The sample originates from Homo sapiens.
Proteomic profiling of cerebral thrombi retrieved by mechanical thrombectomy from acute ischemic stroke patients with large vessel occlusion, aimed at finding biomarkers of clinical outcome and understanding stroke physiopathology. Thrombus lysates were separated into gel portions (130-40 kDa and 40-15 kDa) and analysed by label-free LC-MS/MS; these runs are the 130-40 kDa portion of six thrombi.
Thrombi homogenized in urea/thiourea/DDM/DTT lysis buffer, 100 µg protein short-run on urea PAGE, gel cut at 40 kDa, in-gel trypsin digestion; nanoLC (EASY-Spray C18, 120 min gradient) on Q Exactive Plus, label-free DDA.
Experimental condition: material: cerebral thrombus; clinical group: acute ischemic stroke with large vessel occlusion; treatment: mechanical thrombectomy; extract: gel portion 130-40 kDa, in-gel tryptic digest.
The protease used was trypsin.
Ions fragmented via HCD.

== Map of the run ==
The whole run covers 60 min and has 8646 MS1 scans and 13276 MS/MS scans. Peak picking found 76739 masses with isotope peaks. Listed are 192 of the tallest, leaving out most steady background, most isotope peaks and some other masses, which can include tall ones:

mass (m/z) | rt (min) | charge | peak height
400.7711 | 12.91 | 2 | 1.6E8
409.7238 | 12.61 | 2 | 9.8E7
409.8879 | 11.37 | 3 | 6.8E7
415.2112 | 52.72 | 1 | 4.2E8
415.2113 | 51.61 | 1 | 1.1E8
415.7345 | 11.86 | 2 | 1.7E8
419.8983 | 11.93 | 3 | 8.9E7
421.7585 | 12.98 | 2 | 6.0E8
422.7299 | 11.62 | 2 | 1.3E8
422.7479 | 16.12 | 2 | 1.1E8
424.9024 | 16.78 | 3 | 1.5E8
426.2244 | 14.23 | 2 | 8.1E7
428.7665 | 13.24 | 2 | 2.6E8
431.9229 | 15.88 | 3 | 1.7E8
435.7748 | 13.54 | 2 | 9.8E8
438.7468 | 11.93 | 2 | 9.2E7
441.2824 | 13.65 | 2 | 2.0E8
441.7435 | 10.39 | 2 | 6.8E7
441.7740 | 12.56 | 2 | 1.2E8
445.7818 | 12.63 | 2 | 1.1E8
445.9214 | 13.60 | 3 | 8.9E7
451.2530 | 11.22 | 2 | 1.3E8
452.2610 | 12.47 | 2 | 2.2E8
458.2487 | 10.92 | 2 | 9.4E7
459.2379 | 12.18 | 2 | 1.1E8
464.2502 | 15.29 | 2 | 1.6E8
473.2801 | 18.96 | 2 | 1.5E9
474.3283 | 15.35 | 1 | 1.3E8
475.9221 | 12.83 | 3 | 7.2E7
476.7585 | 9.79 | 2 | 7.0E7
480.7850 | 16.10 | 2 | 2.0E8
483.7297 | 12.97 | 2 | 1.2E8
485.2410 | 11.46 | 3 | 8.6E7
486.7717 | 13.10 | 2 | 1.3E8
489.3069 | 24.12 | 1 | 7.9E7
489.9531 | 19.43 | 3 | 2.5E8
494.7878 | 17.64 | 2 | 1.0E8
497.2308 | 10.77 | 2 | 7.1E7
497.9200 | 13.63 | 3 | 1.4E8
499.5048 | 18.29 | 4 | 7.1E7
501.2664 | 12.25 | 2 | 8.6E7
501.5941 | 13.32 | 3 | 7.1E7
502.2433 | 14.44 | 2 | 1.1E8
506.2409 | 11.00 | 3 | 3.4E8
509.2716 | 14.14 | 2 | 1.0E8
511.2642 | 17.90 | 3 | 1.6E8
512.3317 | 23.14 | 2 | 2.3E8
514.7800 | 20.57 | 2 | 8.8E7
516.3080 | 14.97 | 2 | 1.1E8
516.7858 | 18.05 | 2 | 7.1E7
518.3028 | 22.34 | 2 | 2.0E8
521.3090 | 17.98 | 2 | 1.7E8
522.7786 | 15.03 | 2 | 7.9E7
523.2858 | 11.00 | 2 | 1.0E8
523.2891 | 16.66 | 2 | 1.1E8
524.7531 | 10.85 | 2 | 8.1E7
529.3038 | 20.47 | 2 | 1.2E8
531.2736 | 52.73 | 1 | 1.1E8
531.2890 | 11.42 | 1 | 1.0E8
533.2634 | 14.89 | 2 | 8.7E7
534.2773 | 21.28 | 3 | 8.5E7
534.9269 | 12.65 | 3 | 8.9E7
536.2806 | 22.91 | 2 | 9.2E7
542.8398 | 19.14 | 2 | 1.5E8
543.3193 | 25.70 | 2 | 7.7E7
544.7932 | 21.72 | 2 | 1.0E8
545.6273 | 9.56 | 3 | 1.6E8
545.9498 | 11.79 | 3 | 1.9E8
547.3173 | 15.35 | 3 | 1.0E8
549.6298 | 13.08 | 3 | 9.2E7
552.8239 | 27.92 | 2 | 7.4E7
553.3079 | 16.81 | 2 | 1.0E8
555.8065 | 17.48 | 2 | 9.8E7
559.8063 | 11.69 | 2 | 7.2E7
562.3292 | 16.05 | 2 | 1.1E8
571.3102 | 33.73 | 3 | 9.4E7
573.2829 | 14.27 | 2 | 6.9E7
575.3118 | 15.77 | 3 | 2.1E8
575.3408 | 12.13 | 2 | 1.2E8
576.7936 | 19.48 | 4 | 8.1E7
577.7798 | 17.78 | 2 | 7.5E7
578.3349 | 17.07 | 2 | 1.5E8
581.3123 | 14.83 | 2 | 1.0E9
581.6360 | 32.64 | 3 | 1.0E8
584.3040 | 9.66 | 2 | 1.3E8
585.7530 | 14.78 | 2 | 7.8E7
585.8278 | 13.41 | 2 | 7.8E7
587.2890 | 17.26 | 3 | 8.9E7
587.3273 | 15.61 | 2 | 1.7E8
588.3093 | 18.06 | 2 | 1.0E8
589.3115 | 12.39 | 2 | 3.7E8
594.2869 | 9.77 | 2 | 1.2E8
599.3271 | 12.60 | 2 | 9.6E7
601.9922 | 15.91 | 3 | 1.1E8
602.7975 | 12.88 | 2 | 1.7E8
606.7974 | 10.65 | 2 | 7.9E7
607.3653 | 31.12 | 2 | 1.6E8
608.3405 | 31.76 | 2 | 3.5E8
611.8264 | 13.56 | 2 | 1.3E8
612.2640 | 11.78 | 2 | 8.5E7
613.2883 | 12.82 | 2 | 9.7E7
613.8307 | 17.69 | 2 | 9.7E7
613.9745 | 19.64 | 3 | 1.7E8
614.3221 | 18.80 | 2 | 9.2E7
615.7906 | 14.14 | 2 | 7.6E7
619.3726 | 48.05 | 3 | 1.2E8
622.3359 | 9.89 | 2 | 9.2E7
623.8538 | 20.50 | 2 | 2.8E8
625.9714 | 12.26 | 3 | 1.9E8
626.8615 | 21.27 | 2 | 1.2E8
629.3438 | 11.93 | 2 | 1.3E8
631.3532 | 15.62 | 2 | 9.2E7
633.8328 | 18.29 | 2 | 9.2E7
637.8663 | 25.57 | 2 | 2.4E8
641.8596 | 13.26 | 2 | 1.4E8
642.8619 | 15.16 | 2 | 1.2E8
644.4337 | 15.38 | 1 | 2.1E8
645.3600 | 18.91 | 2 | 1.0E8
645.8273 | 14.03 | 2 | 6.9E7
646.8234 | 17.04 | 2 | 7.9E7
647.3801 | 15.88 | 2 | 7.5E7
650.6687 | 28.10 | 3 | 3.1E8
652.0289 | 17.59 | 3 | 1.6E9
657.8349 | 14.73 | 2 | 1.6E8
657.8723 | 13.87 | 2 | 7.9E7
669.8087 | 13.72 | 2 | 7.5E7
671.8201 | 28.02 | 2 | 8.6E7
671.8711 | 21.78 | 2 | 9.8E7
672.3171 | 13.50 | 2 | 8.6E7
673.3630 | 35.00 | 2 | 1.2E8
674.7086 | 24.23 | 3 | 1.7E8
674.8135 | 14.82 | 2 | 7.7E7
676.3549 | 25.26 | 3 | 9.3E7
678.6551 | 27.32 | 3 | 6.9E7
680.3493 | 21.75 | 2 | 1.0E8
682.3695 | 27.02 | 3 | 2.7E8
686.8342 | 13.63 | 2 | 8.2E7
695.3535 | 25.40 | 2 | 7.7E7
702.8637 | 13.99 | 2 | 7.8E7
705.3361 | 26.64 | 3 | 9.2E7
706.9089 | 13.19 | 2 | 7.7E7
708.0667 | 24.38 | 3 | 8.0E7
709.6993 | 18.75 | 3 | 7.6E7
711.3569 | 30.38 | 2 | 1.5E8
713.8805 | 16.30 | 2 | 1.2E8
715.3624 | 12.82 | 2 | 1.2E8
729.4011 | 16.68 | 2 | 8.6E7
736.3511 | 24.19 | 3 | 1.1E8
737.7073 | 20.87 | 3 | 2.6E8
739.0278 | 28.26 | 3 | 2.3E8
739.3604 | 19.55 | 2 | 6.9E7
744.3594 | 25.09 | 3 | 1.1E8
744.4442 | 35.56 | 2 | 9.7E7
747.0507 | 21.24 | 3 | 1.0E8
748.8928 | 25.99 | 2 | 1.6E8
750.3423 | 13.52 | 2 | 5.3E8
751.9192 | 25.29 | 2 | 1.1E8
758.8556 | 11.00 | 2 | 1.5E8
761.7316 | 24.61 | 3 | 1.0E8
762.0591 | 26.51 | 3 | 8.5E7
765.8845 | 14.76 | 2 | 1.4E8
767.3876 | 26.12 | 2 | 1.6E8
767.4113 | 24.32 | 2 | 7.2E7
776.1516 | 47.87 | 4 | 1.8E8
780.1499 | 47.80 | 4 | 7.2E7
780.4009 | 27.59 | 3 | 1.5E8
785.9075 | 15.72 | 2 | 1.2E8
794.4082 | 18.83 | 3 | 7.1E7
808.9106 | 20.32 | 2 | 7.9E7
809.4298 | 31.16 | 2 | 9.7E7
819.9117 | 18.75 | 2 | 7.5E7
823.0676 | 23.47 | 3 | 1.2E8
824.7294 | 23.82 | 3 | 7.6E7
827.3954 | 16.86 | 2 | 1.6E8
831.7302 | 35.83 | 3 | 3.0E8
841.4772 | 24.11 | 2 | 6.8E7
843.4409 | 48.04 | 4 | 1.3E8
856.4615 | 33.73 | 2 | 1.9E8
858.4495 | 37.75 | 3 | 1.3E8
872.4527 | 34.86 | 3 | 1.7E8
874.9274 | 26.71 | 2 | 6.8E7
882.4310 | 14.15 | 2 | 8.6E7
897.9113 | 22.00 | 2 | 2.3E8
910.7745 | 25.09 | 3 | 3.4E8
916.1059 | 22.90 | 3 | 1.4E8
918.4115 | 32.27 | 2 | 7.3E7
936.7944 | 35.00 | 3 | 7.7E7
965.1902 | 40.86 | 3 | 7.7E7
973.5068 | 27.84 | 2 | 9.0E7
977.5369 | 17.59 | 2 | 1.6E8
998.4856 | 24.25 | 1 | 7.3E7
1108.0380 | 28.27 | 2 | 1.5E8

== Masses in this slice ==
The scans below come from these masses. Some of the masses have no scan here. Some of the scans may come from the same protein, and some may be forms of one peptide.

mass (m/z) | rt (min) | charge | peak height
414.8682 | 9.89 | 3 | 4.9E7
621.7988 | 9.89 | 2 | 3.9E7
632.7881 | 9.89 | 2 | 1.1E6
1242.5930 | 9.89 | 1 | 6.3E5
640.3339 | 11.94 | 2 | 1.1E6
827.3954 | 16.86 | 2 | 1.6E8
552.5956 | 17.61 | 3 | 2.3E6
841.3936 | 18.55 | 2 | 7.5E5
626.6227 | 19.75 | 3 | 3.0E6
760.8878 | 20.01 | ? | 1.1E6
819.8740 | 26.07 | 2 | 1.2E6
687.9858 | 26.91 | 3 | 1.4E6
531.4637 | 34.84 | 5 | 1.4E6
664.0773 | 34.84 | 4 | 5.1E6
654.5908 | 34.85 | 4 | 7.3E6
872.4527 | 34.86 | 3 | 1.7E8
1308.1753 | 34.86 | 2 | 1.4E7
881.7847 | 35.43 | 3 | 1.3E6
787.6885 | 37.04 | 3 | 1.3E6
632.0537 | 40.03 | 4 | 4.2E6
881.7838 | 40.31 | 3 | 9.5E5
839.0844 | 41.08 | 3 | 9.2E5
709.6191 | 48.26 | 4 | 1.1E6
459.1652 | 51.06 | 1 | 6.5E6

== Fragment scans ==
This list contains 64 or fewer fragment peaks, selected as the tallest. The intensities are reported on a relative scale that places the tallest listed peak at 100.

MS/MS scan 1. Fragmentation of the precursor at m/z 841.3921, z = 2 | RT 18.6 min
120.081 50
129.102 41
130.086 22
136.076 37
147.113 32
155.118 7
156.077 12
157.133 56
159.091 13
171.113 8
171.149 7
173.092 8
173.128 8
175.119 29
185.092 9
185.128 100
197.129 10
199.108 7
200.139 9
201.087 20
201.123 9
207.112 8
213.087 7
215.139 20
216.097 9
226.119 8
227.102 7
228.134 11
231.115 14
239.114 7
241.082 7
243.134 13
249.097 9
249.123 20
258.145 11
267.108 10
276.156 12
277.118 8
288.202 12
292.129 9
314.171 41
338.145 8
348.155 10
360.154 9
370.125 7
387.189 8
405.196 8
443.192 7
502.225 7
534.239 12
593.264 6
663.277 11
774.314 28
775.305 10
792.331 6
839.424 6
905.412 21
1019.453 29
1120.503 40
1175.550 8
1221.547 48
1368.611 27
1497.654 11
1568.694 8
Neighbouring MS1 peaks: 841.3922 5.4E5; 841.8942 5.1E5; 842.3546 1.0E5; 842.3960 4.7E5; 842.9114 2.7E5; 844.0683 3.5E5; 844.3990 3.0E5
Peptide call: IAEFTTNLT[Formyl]EEEEK
Reliability: 90%
From: Myosin-9 (MYH9, P35579)
Fragment annotation:
m/z 185.128: b2
m/z 157.133: a2
m/z 120.081: F immonium
m/z 1221.547: y10
m/z 129.102: y1-H2O
m/z 314.171: b3
m/z 1120.503: y9
m/z 147.113: y1
m/z 1019.453: y8
m/z 774.314: y6-H2O
m/z 1368.611: y11
m/z 130.086: y1-NH3
m/z 905.412: y7
m/z 201.087: internal AE
m/z 249.123: internal FT
m/z 215.139: internal LT[Formyl]-CO
m/z 231.115: internal FT-H2O
m/z 243.134: internal LT[Formyl]
m/z 534.239: y4
m/z 276.156: y2
m/z 1497.654: y12
m/z 258.145: y2-H2O
m/z 228.134: internal NL
m/z 663.277: y5
m/z 775.305: y6-NH3
m/z 348.155: internal AEF
m/z 200.139: internal NL-CO
m/z 216.097: internal TN
m/z 387.189: y3-H2O
m/z 277.118: internal EF
m/z 1568.694: y13
m/z 405.196: y3
m/z 173.092: internal AE-CO
m/z 792.331: y6

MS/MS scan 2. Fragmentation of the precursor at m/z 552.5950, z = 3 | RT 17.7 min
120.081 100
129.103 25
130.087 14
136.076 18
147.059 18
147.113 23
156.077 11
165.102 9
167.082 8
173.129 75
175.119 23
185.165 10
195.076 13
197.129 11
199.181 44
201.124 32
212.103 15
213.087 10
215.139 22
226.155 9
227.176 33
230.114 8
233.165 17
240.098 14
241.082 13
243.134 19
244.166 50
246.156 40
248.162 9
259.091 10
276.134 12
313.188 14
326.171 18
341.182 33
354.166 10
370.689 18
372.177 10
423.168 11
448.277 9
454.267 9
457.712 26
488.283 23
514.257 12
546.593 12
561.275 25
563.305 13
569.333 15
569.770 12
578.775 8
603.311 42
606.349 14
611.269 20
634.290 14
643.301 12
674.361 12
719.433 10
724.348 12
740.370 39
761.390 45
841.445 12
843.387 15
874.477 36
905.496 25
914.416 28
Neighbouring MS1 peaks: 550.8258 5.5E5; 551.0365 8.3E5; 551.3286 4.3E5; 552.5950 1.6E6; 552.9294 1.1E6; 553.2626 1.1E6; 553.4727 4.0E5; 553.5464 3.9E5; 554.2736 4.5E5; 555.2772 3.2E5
Peptide call: QELEEIC[Propionamide]HDLEAR
Reliability: 99%
From: Myosin-9 (MYH9, P35579)
Fragment annotation:
m/z 603.311: y5
m/z 246.156: y2
m/z 740.370: y6
m/z 914.416: y7
m/z 457.712: y7++
m/z 175.119: y1
m/z 488.283: y4
m/z 611.269: b5-H2O
m/z 370.689: y6++
m/z 240.098: b2-H2O
m/z 634.290: y10-H2O++
m/z 241.082: b2-NH3
m/z 514.257: y8++
m/z 724.348: b6-H2O
m/z 569.770: y9-H2O++
m/z 643.301: y10++
m/z 546.593: precursor-H2O+++
m/z 372.177: internal ELE
m/z 354.166: b3-NH3
m/z 230.114: a2
m/z 578.775: y9++

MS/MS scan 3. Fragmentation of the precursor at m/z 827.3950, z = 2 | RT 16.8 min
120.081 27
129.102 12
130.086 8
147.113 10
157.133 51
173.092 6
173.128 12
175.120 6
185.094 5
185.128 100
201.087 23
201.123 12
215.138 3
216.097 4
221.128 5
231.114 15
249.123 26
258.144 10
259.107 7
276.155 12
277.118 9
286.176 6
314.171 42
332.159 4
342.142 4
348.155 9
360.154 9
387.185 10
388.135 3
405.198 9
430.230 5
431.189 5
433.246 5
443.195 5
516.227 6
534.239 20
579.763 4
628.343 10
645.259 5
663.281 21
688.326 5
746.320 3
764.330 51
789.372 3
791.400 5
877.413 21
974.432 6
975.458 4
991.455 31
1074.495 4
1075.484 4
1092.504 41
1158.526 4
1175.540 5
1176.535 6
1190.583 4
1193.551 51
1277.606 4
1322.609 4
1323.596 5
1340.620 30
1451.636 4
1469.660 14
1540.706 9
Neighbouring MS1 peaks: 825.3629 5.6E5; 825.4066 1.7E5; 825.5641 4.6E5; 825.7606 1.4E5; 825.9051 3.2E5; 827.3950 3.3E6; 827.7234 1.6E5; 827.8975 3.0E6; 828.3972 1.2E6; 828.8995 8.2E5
Compared with scan 1, the neutral mass is about 27.99 Da lighter. Shared peaks include scan 1's b2, b3, y1, y2, y3, y4 and y5. Moved by the same mass: scan 1's y6 to 764.330, y7 to 877.413, y8 to 991.455, y9 to 1092.504, y10 to 1193.551.
Peptide call: IAEFTTNLTEEEEK
Reliability: 99%
From: Myosin-9 (MYH9, P35579)
Fragment annotation:
m/z 185.128: b2
m/z 764.330: y6
m/z 157.133: a2
m/z 1193.551: y10
m/z 314.171: b3
m/z 1092.504: y9
m/z 991.455: y8
m/z 1340.620: y11
m/z 120.081: F immonium
m/z 249.123: internal FT
m/z 201.087: internal AE
m/z 877.413: y7
m/z 663.281: y5
m/z 534.239: y4
m/z 231.114: internal FT-H2O
m/z 1469.660: y12
m/z 276.155: y2
m/z 129.102: y1-H2O
m/z 258.144: y2-H2O
m/z 147.113: y1
m/z 387.185: y3-H2O
m/z 1540.706: y13
m/z 405.198: y3
m/z 277.118: internal EF
m/z 348.155: internal AEF
m/z 130.086: y1-NH3
m/z 259.107: internal EF-H2O
m/z 286.176: a3
m/z 173.092: internal AE-CO
m/z 516.227: y4-H2O
m/z 1176.535: y10-NH3
m/z 974.432: y8-NH3
m/z 221.128: internal FT-CO
m/z 1323.596: y11-NH3
m/z 1175.540: y10-H2O
m/z 430.230: internal TTNL
m/z 1322.609: y11-H2O
m/z 1074.495: y9-H2O
m/z 216.097: internal TN
m/z 1075.484: y9-NH3
m/z 388.135: internal EEE
m/z 215.138: internal LT
m/z 746.320: y6-H2O

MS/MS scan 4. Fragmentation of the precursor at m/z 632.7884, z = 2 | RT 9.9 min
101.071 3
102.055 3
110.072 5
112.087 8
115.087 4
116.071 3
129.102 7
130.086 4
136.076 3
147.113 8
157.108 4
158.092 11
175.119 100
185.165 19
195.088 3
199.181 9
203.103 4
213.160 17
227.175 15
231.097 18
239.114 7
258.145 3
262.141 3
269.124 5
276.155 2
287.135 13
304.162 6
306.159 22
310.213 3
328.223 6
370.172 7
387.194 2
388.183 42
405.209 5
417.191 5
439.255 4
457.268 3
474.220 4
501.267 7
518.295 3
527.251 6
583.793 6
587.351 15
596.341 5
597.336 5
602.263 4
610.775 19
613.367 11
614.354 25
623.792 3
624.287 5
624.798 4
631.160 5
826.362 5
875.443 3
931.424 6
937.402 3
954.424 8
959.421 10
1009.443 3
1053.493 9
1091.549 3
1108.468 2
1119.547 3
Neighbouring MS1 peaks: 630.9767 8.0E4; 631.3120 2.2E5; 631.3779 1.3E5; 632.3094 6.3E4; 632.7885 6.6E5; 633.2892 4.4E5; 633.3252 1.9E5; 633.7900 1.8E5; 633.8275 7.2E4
Peptide call: THEAQIQEMR with a sodium ion in place of a proton (+21.982 Da); the site is not settled
Reliability: 25%
From: Myosin-9 (MYH9, P35579), if the peptide is right
Fragment annotation:
m/z 175.119: y1
m/z 306.159: y2
m/z 158.092: y1-NH3
m/z 959.421: b8
m/z 112.087: R-NH3 immonium
m/z 239.114: b2
m/z 931.424: a8
m/z 417.191: y3-H2O
m/z 110.072: H immonium
m/z 157.108: y1-H2O
m/z 1009.443: y8-NH3
m/z 875.443: y7
m/z 101.071: Q immonium
m/z 102.055: E immonium

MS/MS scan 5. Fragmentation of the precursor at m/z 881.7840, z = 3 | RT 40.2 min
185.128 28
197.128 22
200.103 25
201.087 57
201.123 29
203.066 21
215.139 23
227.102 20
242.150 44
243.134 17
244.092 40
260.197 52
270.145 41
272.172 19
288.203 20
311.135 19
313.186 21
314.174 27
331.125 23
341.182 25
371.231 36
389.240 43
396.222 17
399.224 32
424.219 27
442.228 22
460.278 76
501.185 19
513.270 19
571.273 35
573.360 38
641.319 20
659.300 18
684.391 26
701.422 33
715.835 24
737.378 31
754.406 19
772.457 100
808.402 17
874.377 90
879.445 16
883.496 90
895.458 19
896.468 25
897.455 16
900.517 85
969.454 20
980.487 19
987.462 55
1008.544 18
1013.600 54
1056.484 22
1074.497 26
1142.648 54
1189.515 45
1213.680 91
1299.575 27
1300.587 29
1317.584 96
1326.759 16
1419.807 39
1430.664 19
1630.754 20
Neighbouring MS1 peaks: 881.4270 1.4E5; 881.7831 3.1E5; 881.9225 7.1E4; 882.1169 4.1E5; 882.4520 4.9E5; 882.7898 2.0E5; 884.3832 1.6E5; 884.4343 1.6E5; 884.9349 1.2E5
Peptide call: [Formyl]-KLEGDSTDLSDQIAELQAQIAELK
Reliability: 50%
Runners-up: KLEGDS[Formyl]TDLSDQIAELQAQIAELK 5%
Same sequence; the site is what is uncertain.
From: Myosin-9 (MYH9, P35579), if the peptide is right
Fragment annotation for the leading candidate:
m/z 772.457: y7
m/z 1317.584: b12
m/z 1213.680: y11
m/z 874.377: b8
m/z 883.496: y8-NH3
m/z 900.517: y8
m/z 460.278: y4
m/z 201.087: internal AE
m/z 987.462: b9
m/z 1013.600: y9
m/z 1142.648: y10
m/z 260.197: y2
m/z 1189.515: b11
m/z 242.150: internal QI
m/z 389.240: y3
m/z 244.092: internal DQ
m/z 573.360: y5
m/z 371.231: a3
m/z 571.273: b5
m/z 701.422: y6
m/z 399.224: b3
m/z 1300.587: b12-H2O 13C
m/z 201.123: internal LS
m/z 185.128: internal IA
m/z 1299.575: b12-H2O
m/z 314.174: internal IAE
m/z 684.391: y6-NH3
m/z 1074.497: b10
m/z 200.103: internal QA
m/z 715.835: b13++
m/z 215.139: internal LE-CO
m/z 331.125: internal SDQ
m/z 1056.484: b10-H2O
m/z 442.228: internal QIAE
m/z 203.066: internal DS
m/z 313.186: internal QIA
m/z 969.454: b9-H2O
m/z 1630.754: b15
m/z 1430.664: b13
m/z 659.300: b12++
m/z 243.134: internal LE
m/z 1326.759: y12

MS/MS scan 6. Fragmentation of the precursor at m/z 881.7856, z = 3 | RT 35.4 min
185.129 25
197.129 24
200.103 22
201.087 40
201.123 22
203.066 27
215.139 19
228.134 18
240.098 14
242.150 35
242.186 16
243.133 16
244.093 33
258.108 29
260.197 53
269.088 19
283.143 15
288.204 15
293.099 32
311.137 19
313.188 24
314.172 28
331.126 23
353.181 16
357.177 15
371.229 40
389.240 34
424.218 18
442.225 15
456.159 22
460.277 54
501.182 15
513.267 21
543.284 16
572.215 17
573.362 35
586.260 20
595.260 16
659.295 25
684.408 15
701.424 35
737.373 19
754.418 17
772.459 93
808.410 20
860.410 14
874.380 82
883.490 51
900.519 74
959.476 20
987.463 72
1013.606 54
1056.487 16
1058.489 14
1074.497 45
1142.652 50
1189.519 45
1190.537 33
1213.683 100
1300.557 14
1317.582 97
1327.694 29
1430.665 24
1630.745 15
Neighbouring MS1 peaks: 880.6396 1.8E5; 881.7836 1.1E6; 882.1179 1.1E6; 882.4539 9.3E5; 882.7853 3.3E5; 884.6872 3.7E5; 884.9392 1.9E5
Peptide call: KLEGDS[Formyl]TDLSDQIAELQAQIAELK
Reliability: 60%
Runners-up: KLEGDST[Formyl]DLSDQIAELQAQIAELK 25%
Same sequence; the site is what is uncertain.
From: Myosin-9 (MYH9, P35579)
Fragment annotation for the leading candidate:
m/z 1213.683: y11
m/z 1317.582: b12
m/z 772.459: y7
m/z 874.380: b8
m/z 900.519: y8
m/z 987.463: b9
m/z 460.277: y4
m/z 1013.606: y9
m/z 260.197: y2
m/z 883.490: y8-NH3
m/z 1142.652: y10
m/z 1074.497: b10
m/z 1189.519: b11
m/z 201.087: internal AE
m/z 371.229: b3
m/z 242.150: internal QI
m/z 573.362: y5
m/z 701.424: y6
m/z 389.240: y3
m/z 244.093: internal DQ
m/z 314.172: internal IAE
m/z 203.066: internal SD
m/z 659.295: b12++
m/z 185.129: internal IA
m/z 1430.665: b13
m/z 313.188: internal QIA
m/z 331.126: internal SDQ
m/z 201.123: internal LS
m/z 200.103: internal QA
m/z 586.260: b11-H2O++
m/z 959.476: a9
m/z 215.139: internal LE-CO
m/z 543.284: b5
m/z 1056.487: b10-H2O
m/z 595.260: b11++
m/z 242.186: b2
m/z 243.133: internal LE
m/z 1630.745: b15
m/z 357.177: internal DQI
m/z 1300.557: b12-NH3

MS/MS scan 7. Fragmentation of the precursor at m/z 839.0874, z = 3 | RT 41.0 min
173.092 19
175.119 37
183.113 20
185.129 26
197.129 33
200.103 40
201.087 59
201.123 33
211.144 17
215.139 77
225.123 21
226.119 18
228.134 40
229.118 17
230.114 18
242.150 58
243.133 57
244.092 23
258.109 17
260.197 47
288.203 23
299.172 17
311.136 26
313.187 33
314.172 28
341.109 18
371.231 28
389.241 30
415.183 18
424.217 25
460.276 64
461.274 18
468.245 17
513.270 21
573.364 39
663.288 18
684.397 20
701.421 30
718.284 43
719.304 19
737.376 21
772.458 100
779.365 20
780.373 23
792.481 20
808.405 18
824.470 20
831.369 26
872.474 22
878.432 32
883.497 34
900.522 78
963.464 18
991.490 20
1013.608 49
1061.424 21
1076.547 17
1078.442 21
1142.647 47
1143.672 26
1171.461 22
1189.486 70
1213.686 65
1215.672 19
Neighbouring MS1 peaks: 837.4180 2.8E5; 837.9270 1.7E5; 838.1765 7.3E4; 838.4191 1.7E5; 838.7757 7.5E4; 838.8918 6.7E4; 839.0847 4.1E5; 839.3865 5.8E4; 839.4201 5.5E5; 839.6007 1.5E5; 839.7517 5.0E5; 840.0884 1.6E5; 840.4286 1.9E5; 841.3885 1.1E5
Peptide call: LEGDSTDLS[Formyl]DQIAELQAQIAELK
Reliability: 85%
From: Myosin-9 (MYH9, P35579)
Fragment annotation:
m/z 772.458: y7
m/z 900.522: y8
m/z 215.139: a2
m/z 1189.486: b11
m/z 1213.686: y11
m/z 460.276: y4
m/z 201.087: internal AE
m/z 242.150: internal QI
m/z 243.133: b2
m/z 1013.608: y9
m/z 260.197: y2
m/z 1142.647: y10
m/z 718.284: b7
m/z 200.103: internal QA
m/z 573.364: y5
m/z 883.497: y8-NH3
m/z 201.123: internal DL-CO
m/z 313.187: internal QIA
m/z 389.241: y3
m/z 701.421: y6
m/z 371.231: y3-H2O
m/z 314.172: internal IAE
m/z 185.129: internal IA
m/z 831.369: b8
m/z 244.092: internal DQ
m/z 1171.461: b11-H2O
m/z 1061.424: b10
m/z 225.123: b2-H2O
m/z 684.397: y6-NH3
m/z 173.092: internal AE-CO
m/z 415.183: b4
m/z 229.118: internal DL

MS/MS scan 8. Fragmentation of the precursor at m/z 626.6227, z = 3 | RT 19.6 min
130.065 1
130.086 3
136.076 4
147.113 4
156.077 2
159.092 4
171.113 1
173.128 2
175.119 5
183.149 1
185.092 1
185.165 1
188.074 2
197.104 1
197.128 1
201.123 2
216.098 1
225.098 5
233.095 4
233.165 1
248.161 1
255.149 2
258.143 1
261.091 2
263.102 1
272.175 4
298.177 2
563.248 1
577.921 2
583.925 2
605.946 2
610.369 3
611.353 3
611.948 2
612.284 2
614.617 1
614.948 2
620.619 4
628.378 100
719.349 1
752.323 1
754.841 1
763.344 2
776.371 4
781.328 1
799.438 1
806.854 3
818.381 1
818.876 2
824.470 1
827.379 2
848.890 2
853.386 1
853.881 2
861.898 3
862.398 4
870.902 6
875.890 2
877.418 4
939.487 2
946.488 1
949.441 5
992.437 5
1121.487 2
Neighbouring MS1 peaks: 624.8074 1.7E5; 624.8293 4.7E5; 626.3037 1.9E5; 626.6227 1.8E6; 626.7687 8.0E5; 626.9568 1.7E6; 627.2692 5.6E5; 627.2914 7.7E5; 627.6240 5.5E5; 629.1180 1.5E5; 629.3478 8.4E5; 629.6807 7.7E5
Peptide call: HSQAVEELAEQLEQTK plus a calcium ion in place of two protons (+37.947 Da), site not determined
Reliability: 40%
From: Myosin-9 (MYH9, P35579), if the peptide is right
Fragment annotation:
m/z 870.902: y15++
m/z 225.098: b2
m/z 862.398: y15-H2O++ 13C
m/z 620.619: precursor-H2O+++
m/z 147.113: y1
m/z 130.086: y1-NH3
m/z 806.854: b14-H2O++
m/z 861.898: y15-H2O++
m/z 818.876: y14-NH3++
m/z 827.379: y14++
m/z 197.104: a2
m/z 248.161: y2
m/z 754.841: y13-NH3++
m/z 946.488: y8
m/z 818.381: y14-H2O++

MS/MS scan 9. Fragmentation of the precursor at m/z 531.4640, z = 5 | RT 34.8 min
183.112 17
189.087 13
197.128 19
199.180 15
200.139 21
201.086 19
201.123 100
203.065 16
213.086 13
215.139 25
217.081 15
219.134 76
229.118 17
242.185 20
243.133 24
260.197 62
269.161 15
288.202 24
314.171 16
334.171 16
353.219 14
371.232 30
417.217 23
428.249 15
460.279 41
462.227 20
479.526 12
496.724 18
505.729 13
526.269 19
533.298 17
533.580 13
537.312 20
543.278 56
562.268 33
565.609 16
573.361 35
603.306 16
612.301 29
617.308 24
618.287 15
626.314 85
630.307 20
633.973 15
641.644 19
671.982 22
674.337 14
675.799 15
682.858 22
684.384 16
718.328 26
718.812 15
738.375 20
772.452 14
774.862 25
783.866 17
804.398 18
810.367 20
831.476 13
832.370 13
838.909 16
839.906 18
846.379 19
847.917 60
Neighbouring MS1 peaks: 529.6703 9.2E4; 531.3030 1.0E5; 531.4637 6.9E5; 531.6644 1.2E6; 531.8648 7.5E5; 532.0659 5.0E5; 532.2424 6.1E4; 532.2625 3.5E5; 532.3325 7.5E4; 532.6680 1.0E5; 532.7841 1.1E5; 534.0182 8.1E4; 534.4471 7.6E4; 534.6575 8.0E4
Relative to scan 7, the neutral mass is about 138.04 Da heavier. Shared peaks include scan 7's y2, y4, y5 and y7.
Peptide call: KLEGDSTDLSDQIAELQAQIAELK + a calcium ion in place of two protons (+37.947 Da) (site open)
Reliability: 90%
From: Myosin-9 (MYH9, P35579)
Fragment annotation:
m/z 201.123: internal LS
m/z 626.314: y11++
m/z 260.197: y2
m/z 847.917: y15++
m/z 543.278: b5
m/z 460.279: y4
m/z 573.361: y5
m/z 371.232: b3
m/z 612.301: b6-H2O
m/z 215.139: internal LE-CO
m/z 617.308: y11-H2O++
m/z 243.133: internal LE
m/z 682.858: y12++
m/z 242.185: b2
m/z 738.375: y13-NH3++
m/z 630.307: b6
m/z 846.379: b8
m/z 201.086: internal AE
m/z 804.398: y14++
m/z 183.112: internal LS-H2O
m/z 229.118: internal DL
m/z 314.171: internal IAE
m/z 838.909: y15-H2O++
m/z 203.065: internal DS
m/z 684.384: y6-NH3
m/z 428.249: b4
m/z 217.081: internal TD
m/z 674.337: y12-NH3++
m/z 353.219: b3-H2O
m/z 772.452: y7
m/z 189.087: internal ST

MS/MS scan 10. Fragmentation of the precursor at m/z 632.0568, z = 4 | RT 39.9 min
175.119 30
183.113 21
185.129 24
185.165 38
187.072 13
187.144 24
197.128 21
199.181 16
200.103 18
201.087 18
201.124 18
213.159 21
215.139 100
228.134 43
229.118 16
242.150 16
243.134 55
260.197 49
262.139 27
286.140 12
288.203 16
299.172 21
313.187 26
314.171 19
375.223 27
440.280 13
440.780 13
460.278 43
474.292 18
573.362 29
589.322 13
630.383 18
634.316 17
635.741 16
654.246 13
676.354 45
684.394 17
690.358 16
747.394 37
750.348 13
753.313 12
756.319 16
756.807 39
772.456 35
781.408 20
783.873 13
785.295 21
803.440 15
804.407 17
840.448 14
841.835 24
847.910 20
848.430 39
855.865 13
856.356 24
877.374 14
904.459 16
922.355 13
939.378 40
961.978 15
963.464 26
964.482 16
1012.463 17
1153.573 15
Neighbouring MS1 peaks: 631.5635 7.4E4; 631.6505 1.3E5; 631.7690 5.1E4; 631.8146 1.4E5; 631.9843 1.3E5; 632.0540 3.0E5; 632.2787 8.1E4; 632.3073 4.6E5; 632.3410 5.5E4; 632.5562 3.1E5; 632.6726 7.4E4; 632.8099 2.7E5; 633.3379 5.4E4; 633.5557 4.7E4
Peptide call: LEGDSTDLSDQIAELQAQIAELK with a potassium ion in place of a proton (+37.956 Da) (unlocalised)
Reliability: 40%
From: Myosin-9 (MYH9, P35579), if the peptide is right
Fragment annotation:
m/z 215.139: a2
m/z 243.134: b2
m/z 260.197: y2
m/z 460.278: y4
m/z 772.456: y7
m/z 573.362: y5
m/z 313.187: internal QIA
m/z 314.171: internal IAE
m/z 804.407: y14++
m/z 684.394: y6-NH3
m/z 904.459: y16++
m/z 961.978: y17++

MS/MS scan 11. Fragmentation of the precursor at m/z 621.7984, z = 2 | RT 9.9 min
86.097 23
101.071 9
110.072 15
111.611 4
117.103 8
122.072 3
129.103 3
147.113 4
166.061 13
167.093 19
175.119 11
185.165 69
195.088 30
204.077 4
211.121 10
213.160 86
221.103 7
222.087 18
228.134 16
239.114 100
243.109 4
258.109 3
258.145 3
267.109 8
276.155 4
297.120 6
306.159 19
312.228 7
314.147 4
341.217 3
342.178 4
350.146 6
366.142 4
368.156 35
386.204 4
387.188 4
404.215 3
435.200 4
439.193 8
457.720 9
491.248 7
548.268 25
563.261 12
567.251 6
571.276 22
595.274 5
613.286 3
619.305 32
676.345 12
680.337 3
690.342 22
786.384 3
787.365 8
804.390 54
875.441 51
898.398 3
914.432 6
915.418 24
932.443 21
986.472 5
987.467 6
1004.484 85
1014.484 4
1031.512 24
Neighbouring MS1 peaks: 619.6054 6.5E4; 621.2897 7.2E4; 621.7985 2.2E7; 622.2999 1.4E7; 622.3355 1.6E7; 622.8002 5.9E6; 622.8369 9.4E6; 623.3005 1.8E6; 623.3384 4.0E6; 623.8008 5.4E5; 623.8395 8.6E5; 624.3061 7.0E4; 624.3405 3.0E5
Peptide call: THEAQIQEMR
Reliability: 99%
From: Myosin-9 (MYH9, P35579)
Fragment annotation:
m/z 239.114: b2
m/z 1004.484: y8
m/z 875.441: y7
m/z 368.156: b3
m/z 86.097: L/I immonium
m/z 571.276: y9++
m/z 306.159: y2
m/z 110.072: H immonium
m/z 563.261: y4
m/z 676.345: y5
m/z 175.119: y1
m/z 211.121: a2
m/z 101.071: Q immonium
m/z 267.109: internal HE
m/z 439.193: b4
m/z 221.103: b2-H2O
m/z 350.146: b3-H2O
m/z 567.251: b5
m/z 987.467: y8-H2O 13C
m/z 986.472: y8-H2O
m/z 435.200: y3
m/z 258.109: internal QE
m/z 613.286: precursor-NH3++
m/z 680.337: b6
Probable second peptide in the scan: VLVQNAAGSQEK [z=2] - y1 147.113, b2 213.160, y2 276.155, b3 312.228, y3 404.215, y4 491.248, y5 548.268, y6 619.305, y7 690.342, y8 804.390, y9 932.443, y10 1031.512

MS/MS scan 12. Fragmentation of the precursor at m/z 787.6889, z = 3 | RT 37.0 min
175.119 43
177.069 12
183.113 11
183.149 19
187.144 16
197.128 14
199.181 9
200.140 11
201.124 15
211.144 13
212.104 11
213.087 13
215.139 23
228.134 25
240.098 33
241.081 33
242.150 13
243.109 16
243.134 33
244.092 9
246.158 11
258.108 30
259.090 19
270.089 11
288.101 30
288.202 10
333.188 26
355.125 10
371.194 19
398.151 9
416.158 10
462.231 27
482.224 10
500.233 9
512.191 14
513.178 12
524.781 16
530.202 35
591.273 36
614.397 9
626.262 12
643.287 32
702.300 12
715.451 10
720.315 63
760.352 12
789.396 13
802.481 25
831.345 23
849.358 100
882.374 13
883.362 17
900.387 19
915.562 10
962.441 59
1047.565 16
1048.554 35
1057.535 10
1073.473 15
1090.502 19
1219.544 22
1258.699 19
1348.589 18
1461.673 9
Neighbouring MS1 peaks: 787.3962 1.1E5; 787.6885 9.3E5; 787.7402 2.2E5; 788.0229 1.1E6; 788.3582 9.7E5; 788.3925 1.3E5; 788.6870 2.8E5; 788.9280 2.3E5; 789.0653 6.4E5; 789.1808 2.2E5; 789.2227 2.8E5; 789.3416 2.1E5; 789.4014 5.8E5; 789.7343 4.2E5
Peptide call: [Formyl]-MQQNIQELEEQLEEEESAR
Reliability: 40%
From: Myosin-9 (MYH9, P35579), if the peptide is right
Fragment annotation:
m/z 849.358: y7
m/z 720.315: y6
m/z 962.441: y8
m/z 175.119: y1
m/z 591.273: y5
m/z 530.202: b4
m/z 241.081: internal EE-H2O
m/z 243.134: internal EL
m/z 240.098: internal QE-H2O
m/z 643.287: b5
m/z 258.108: internal QE
m/z 288.101: b2
m/z 462.231: y4
m/z 333.188: y3
m/z 228.134: internal NI
m/z 215.139: internal EL-CO
m/z 831.345: y7-H2O
m/z 1219.544: y10
m/z 900.387: b7
m/z 259.090: internal EE
m/z 1090.502: y9
m/z 371.194: internal IQE
m/z 1348.589: y11
m/z 883.362: b7-NH3
m/z 243.109: internal QN
m/z 1073.473: y9-NH3
m/z 512.191: b4-H2O
m/z 242.150: internal IQ
m/z 882.374: b7-H2O
m/z 702.300: y6-H2O
m/z 626.262: b5-NH3
m/z 513.178: b4-NH3
m/z 270.089: b2-H2O
m/z 200.140: internal NI-CO
m/z 246.158: y2
m/z 416.158: b3
m/z 500.233: internal QELE
m/z 398.151: b3-H2O
m/z 1461.673: y12

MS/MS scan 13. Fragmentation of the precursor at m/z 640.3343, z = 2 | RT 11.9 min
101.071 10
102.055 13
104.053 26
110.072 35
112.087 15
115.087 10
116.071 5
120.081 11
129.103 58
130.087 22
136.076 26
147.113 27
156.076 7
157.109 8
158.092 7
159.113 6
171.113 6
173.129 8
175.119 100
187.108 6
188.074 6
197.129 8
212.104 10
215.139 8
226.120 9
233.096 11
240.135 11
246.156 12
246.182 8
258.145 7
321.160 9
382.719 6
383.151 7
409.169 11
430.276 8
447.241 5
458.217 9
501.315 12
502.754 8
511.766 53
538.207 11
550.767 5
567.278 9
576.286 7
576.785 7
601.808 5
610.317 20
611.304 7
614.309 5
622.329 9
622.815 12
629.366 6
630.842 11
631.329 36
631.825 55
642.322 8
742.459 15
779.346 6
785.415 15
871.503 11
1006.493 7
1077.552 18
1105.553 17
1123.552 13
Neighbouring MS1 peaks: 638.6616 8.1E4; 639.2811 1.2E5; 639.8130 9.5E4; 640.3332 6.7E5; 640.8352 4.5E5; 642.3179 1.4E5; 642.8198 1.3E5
Peptide call: unidentified

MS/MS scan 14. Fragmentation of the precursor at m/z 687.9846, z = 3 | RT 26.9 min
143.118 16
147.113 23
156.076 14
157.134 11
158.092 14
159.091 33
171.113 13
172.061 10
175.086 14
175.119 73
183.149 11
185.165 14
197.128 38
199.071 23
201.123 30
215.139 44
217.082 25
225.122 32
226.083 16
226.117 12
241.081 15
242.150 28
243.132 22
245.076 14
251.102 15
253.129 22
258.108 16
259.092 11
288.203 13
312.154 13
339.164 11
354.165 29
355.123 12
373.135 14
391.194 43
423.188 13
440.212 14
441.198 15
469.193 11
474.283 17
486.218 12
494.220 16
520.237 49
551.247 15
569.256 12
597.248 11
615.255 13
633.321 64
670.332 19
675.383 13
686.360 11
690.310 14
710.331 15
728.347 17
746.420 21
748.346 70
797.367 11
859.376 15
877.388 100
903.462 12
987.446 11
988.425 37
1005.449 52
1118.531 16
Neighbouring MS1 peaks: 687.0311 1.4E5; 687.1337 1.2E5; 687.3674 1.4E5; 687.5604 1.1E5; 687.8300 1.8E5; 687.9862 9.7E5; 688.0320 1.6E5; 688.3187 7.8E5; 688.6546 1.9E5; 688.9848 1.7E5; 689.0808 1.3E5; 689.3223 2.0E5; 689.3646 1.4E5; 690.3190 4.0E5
Peptide call: ELES[Formyl]QISELQEDLESER
Reliability: 90%
From: Myosin-9 (MYH9, P35579)
Fragment annotation:
m/z 877.388: y7
m/z 175.119: y1
m/z 748.346: y6
m/z 633.321: y5
m/z 1005.449: y8
m/z 520.237: y4
m/z 215.139: a2
m/z 391.194: y3
m/z 988.425: y8-NH3
m/z 225.122: b2-H2O
m/z 201.123: internal IS
m/z 354.165: b3-H2O
m/z 242.150: internal QI
m/z 217.082: internal SE
m/z 199.071: internal SE-H2O
m/z 243.132: b2
m/z 728.347: b6
m/z 258.108: internal QE
m/z 1118.531: y9
m/z 494.220: y8-H2O++
m/z 710.331: b6-H2O
m/z 859.376: y7-H2O
m/z 373.135: internal ES[Formyl]Q
m/z 158.092: y1-NH3
m/z 245.076: internal ES[Formyl]
m/z 486.218: internal LES[Formyl]Q
m/z 355.123: internal ES[Formyl]Q-H2O
m/z 797.367: b7-H2O
m/z 597.248: b5-H2O
m/z 987.446: y8-H2O
m/z 469.193: b4-H2O

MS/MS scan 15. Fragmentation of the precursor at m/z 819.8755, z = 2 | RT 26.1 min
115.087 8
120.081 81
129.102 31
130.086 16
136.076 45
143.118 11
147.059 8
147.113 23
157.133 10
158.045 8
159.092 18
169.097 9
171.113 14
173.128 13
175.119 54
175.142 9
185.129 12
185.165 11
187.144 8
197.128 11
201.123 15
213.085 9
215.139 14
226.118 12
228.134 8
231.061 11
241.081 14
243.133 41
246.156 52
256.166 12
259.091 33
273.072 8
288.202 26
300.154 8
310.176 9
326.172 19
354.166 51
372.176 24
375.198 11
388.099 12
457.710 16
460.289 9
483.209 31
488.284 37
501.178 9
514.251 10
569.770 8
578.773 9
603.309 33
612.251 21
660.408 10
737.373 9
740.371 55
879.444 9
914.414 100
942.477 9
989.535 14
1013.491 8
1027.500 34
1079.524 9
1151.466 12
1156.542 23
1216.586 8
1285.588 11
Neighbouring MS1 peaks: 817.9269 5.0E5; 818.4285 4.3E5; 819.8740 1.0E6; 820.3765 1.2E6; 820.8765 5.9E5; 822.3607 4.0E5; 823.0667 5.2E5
Relative to scan 2, this peptide measures about 17.03 Da lighter. Shared peaks include scan 2's y2, y4, y5, y6, y7, y7++, y8++ and y9++.
Peptide call: [Gln->pyro-Glu]-QELEEIC[Propionamide]HDLEAR
Reliability: 99%
From: Myosin-9 (MYH9, P35579)
Fragment annotation:
m/z 914.414: y7
m/z 740.371: y6
m/z 175.119: y1
m/z 246.156: y2
m/z 354.166: b3
m/z 243.133: internal EL
m/z 488.284: y4
m/z 1027.500: y8
m/z 259.091: internal EE
m/z 603.309: y5
m/z 483.209: b4
m/z 372.176: internal ELE
m/z 1156.542: y9
m/z 612.251: b5
m/z 326.172: a3
m/z 457.710: y7++
m/z 215.139: internal EL-CO
m/z 241.081: b2
m/z 1151.466: b9
m/z 375.198: y3
m/z 1285.588: y10
m/z 514.251: y8++
m/z 213.085: a2
m/z 578.773: y9++
m/z 569.770: y9-H2O++

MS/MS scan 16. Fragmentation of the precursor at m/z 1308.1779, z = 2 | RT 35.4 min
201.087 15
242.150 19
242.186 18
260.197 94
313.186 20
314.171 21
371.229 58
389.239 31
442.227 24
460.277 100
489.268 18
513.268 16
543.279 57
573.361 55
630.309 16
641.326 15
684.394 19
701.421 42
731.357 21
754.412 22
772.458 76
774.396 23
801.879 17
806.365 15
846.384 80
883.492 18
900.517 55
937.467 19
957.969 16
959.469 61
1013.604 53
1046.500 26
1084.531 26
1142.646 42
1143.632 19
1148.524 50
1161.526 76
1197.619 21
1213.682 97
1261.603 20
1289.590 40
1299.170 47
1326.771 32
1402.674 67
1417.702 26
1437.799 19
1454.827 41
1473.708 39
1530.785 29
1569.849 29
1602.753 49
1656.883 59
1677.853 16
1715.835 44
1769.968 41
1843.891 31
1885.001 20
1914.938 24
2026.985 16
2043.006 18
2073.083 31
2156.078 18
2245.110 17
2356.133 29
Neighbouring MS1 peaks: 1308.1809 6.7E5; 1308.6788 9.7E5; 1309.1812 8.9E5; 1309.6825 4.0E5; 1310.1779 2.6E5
Relative to scan 9, this peptide measures about 37.94 Da lighter. Shared peaks include that scan's b3, b5, b6, b8, y2, y4, y5 and y7.
Peptide call: KLEGDSTDLSDQIAELQAQIAELK
Reliability: 99%
From: Myosin-9 (MYH9, P35579)
Fragment annotation:
m/z 460.277: y4
m/z 1213.682: y11
m/z 260.197: y2
m/z 846.384: b8
m/z 1161.526: b11
m/z 772.458: y7
m/z 1402.674: b13
m/z 959.469: b9
m/z 1656.883: y15
m/z 371.229: b3
m/z 543.279: b5
m/z 573.361: y5
m/z 900.517: y8
m/z 1013.604: y9
m/z 1602.753: b15
m/z 1299.170: precursor-H2O++
m/z 1715.835: b16
m/z 701.421: y6
m/z 1142.646: y10
m/z 1454.827: y13
m/z 1769.968: y16
m/z 1289.590: b12
m/z 1473.708: b14
m/z 1326.771: y12
m/z 389.239: y3
m/z 2073.083: y19
m/z 1843.891: b17
m/z 1569.849: y14
m/z 2356.133: b22
m/z 1046.500: b10
m/z 442.227: internal QIAE
m/z 1914.938: b18
m/z 731.357: b7
m/z 314.171: internal IAE
m/z 1885.001: y17
m/z 313.186: internal QIA
m/z 684.394: y6-NH3
m/z 1437.799: y13-NH3
m/z 242.150: internal QI
m/z 2156.078: b20
m/z 242.186: b2
m/z 2043.006: b19
m/z 883.492: y8-NH3
m/z 2245.110: y21
m/z 801.879: b15++
m/z 957.969: b18++
m/z 630.309: b6
m/z 201.087: internal AE

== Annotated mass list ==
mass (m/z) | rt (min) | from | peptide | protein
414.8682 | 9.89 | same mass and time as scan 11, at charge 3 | THEAQIQEMR | MYH9
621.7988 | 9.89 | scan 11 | THEAQIQEMR | MYH9
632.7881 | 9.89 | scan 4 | THEAQIQEMR with a sodium ion in place of a proton (+21.982 Da); the site is not settled (only a guess) | MYH9, if the peptide is right
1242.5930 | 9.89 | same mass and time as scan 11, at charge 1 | THEAQIQEMR | MYH9
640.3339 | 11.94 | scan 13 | unknown | -
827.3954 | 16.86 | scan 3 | IAEFTTNLTEEEEK | MYH9
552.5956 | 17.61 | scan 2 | QELEEIC[Propionamide]HDLEAR | MYH9
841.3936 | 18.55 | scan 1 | IAEFTTNLT[Formyl]EEEEK | MYH9
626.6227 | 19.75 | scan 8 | HSQAVEELAEQLEQTK with a calcium ion in place of two protons (+37.947 Da); the site is not settled (only a guess) | MYH9, if the peptide is right
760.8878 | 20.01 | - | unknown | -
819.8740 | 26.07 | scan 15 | [Gln->pyro-Glu]-QELEEIC[Propionamide]HDLEAR | MYH9
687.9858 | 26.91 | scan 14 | ELES[Formyl]QISELQEDLESER | MYH9
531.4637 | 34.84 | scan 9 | KLEGDSTDLSDQIAELQAQIAELK, carrying a calcium ion in place of two protons (+37.947 Da) at an undetermined site | MYH9
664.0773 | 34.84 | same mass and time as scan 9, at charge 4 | KLEGDSTDLSDQIAELQAQIAELK and a calcium ion in place of two protons (+37.947 Da), position not fixed by the fragments | MYH9
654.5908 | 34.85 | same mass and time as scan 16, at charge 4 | KLEGDSTDLSDQIAELQAQIAELK | MYH9
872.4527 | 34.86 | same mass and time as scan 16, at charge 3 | KLEGDSTDLSDQIAELQAQIAELK | MYH9
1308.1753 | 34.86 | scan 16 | KLEGDSTDLSDQIAELQAQIAELK | MYH9
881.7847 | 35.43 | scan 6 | KLEGDS[Formyl]TDLSDQIAELQAQIAELK (site uncertain) | MYH9
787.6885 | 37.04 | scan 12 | [Formyl]-MQQNIQELEEQLEEEESAR (only a guess) | MYH9, if the peptide is right
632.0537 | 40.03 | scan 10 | LEGDSTDLSDQIAELQAQIAELK with a potassium ion in place of a proton (+37.956 Da); the site is not settled (only a guess) | MYH9, if the peptide is right
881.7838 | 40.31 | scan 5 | [Formyl]-KLEGDSTDLSDQIAELQAQIAELK (uncertain) | MYH9, if the peptide is right
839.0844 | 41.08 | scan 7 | LEGDSTDLS[Formyl]DQIAELQAQIAELK | MYH9
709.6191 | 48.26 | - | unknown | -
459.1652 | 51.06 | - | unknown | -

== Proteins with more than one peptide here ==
- Scans 1, 2, 3, 6, 7, 9, 11, 14, 15 and 16: 6 peptides of Myosin-9 (MYH9, P35579). These scans cover residues 911-923, 1001-1014, 1052-1075, 1108-1124 and 1182-1191 of its 1960 residues. Scans 4, 5, 8, 10 and 12 may belong here too.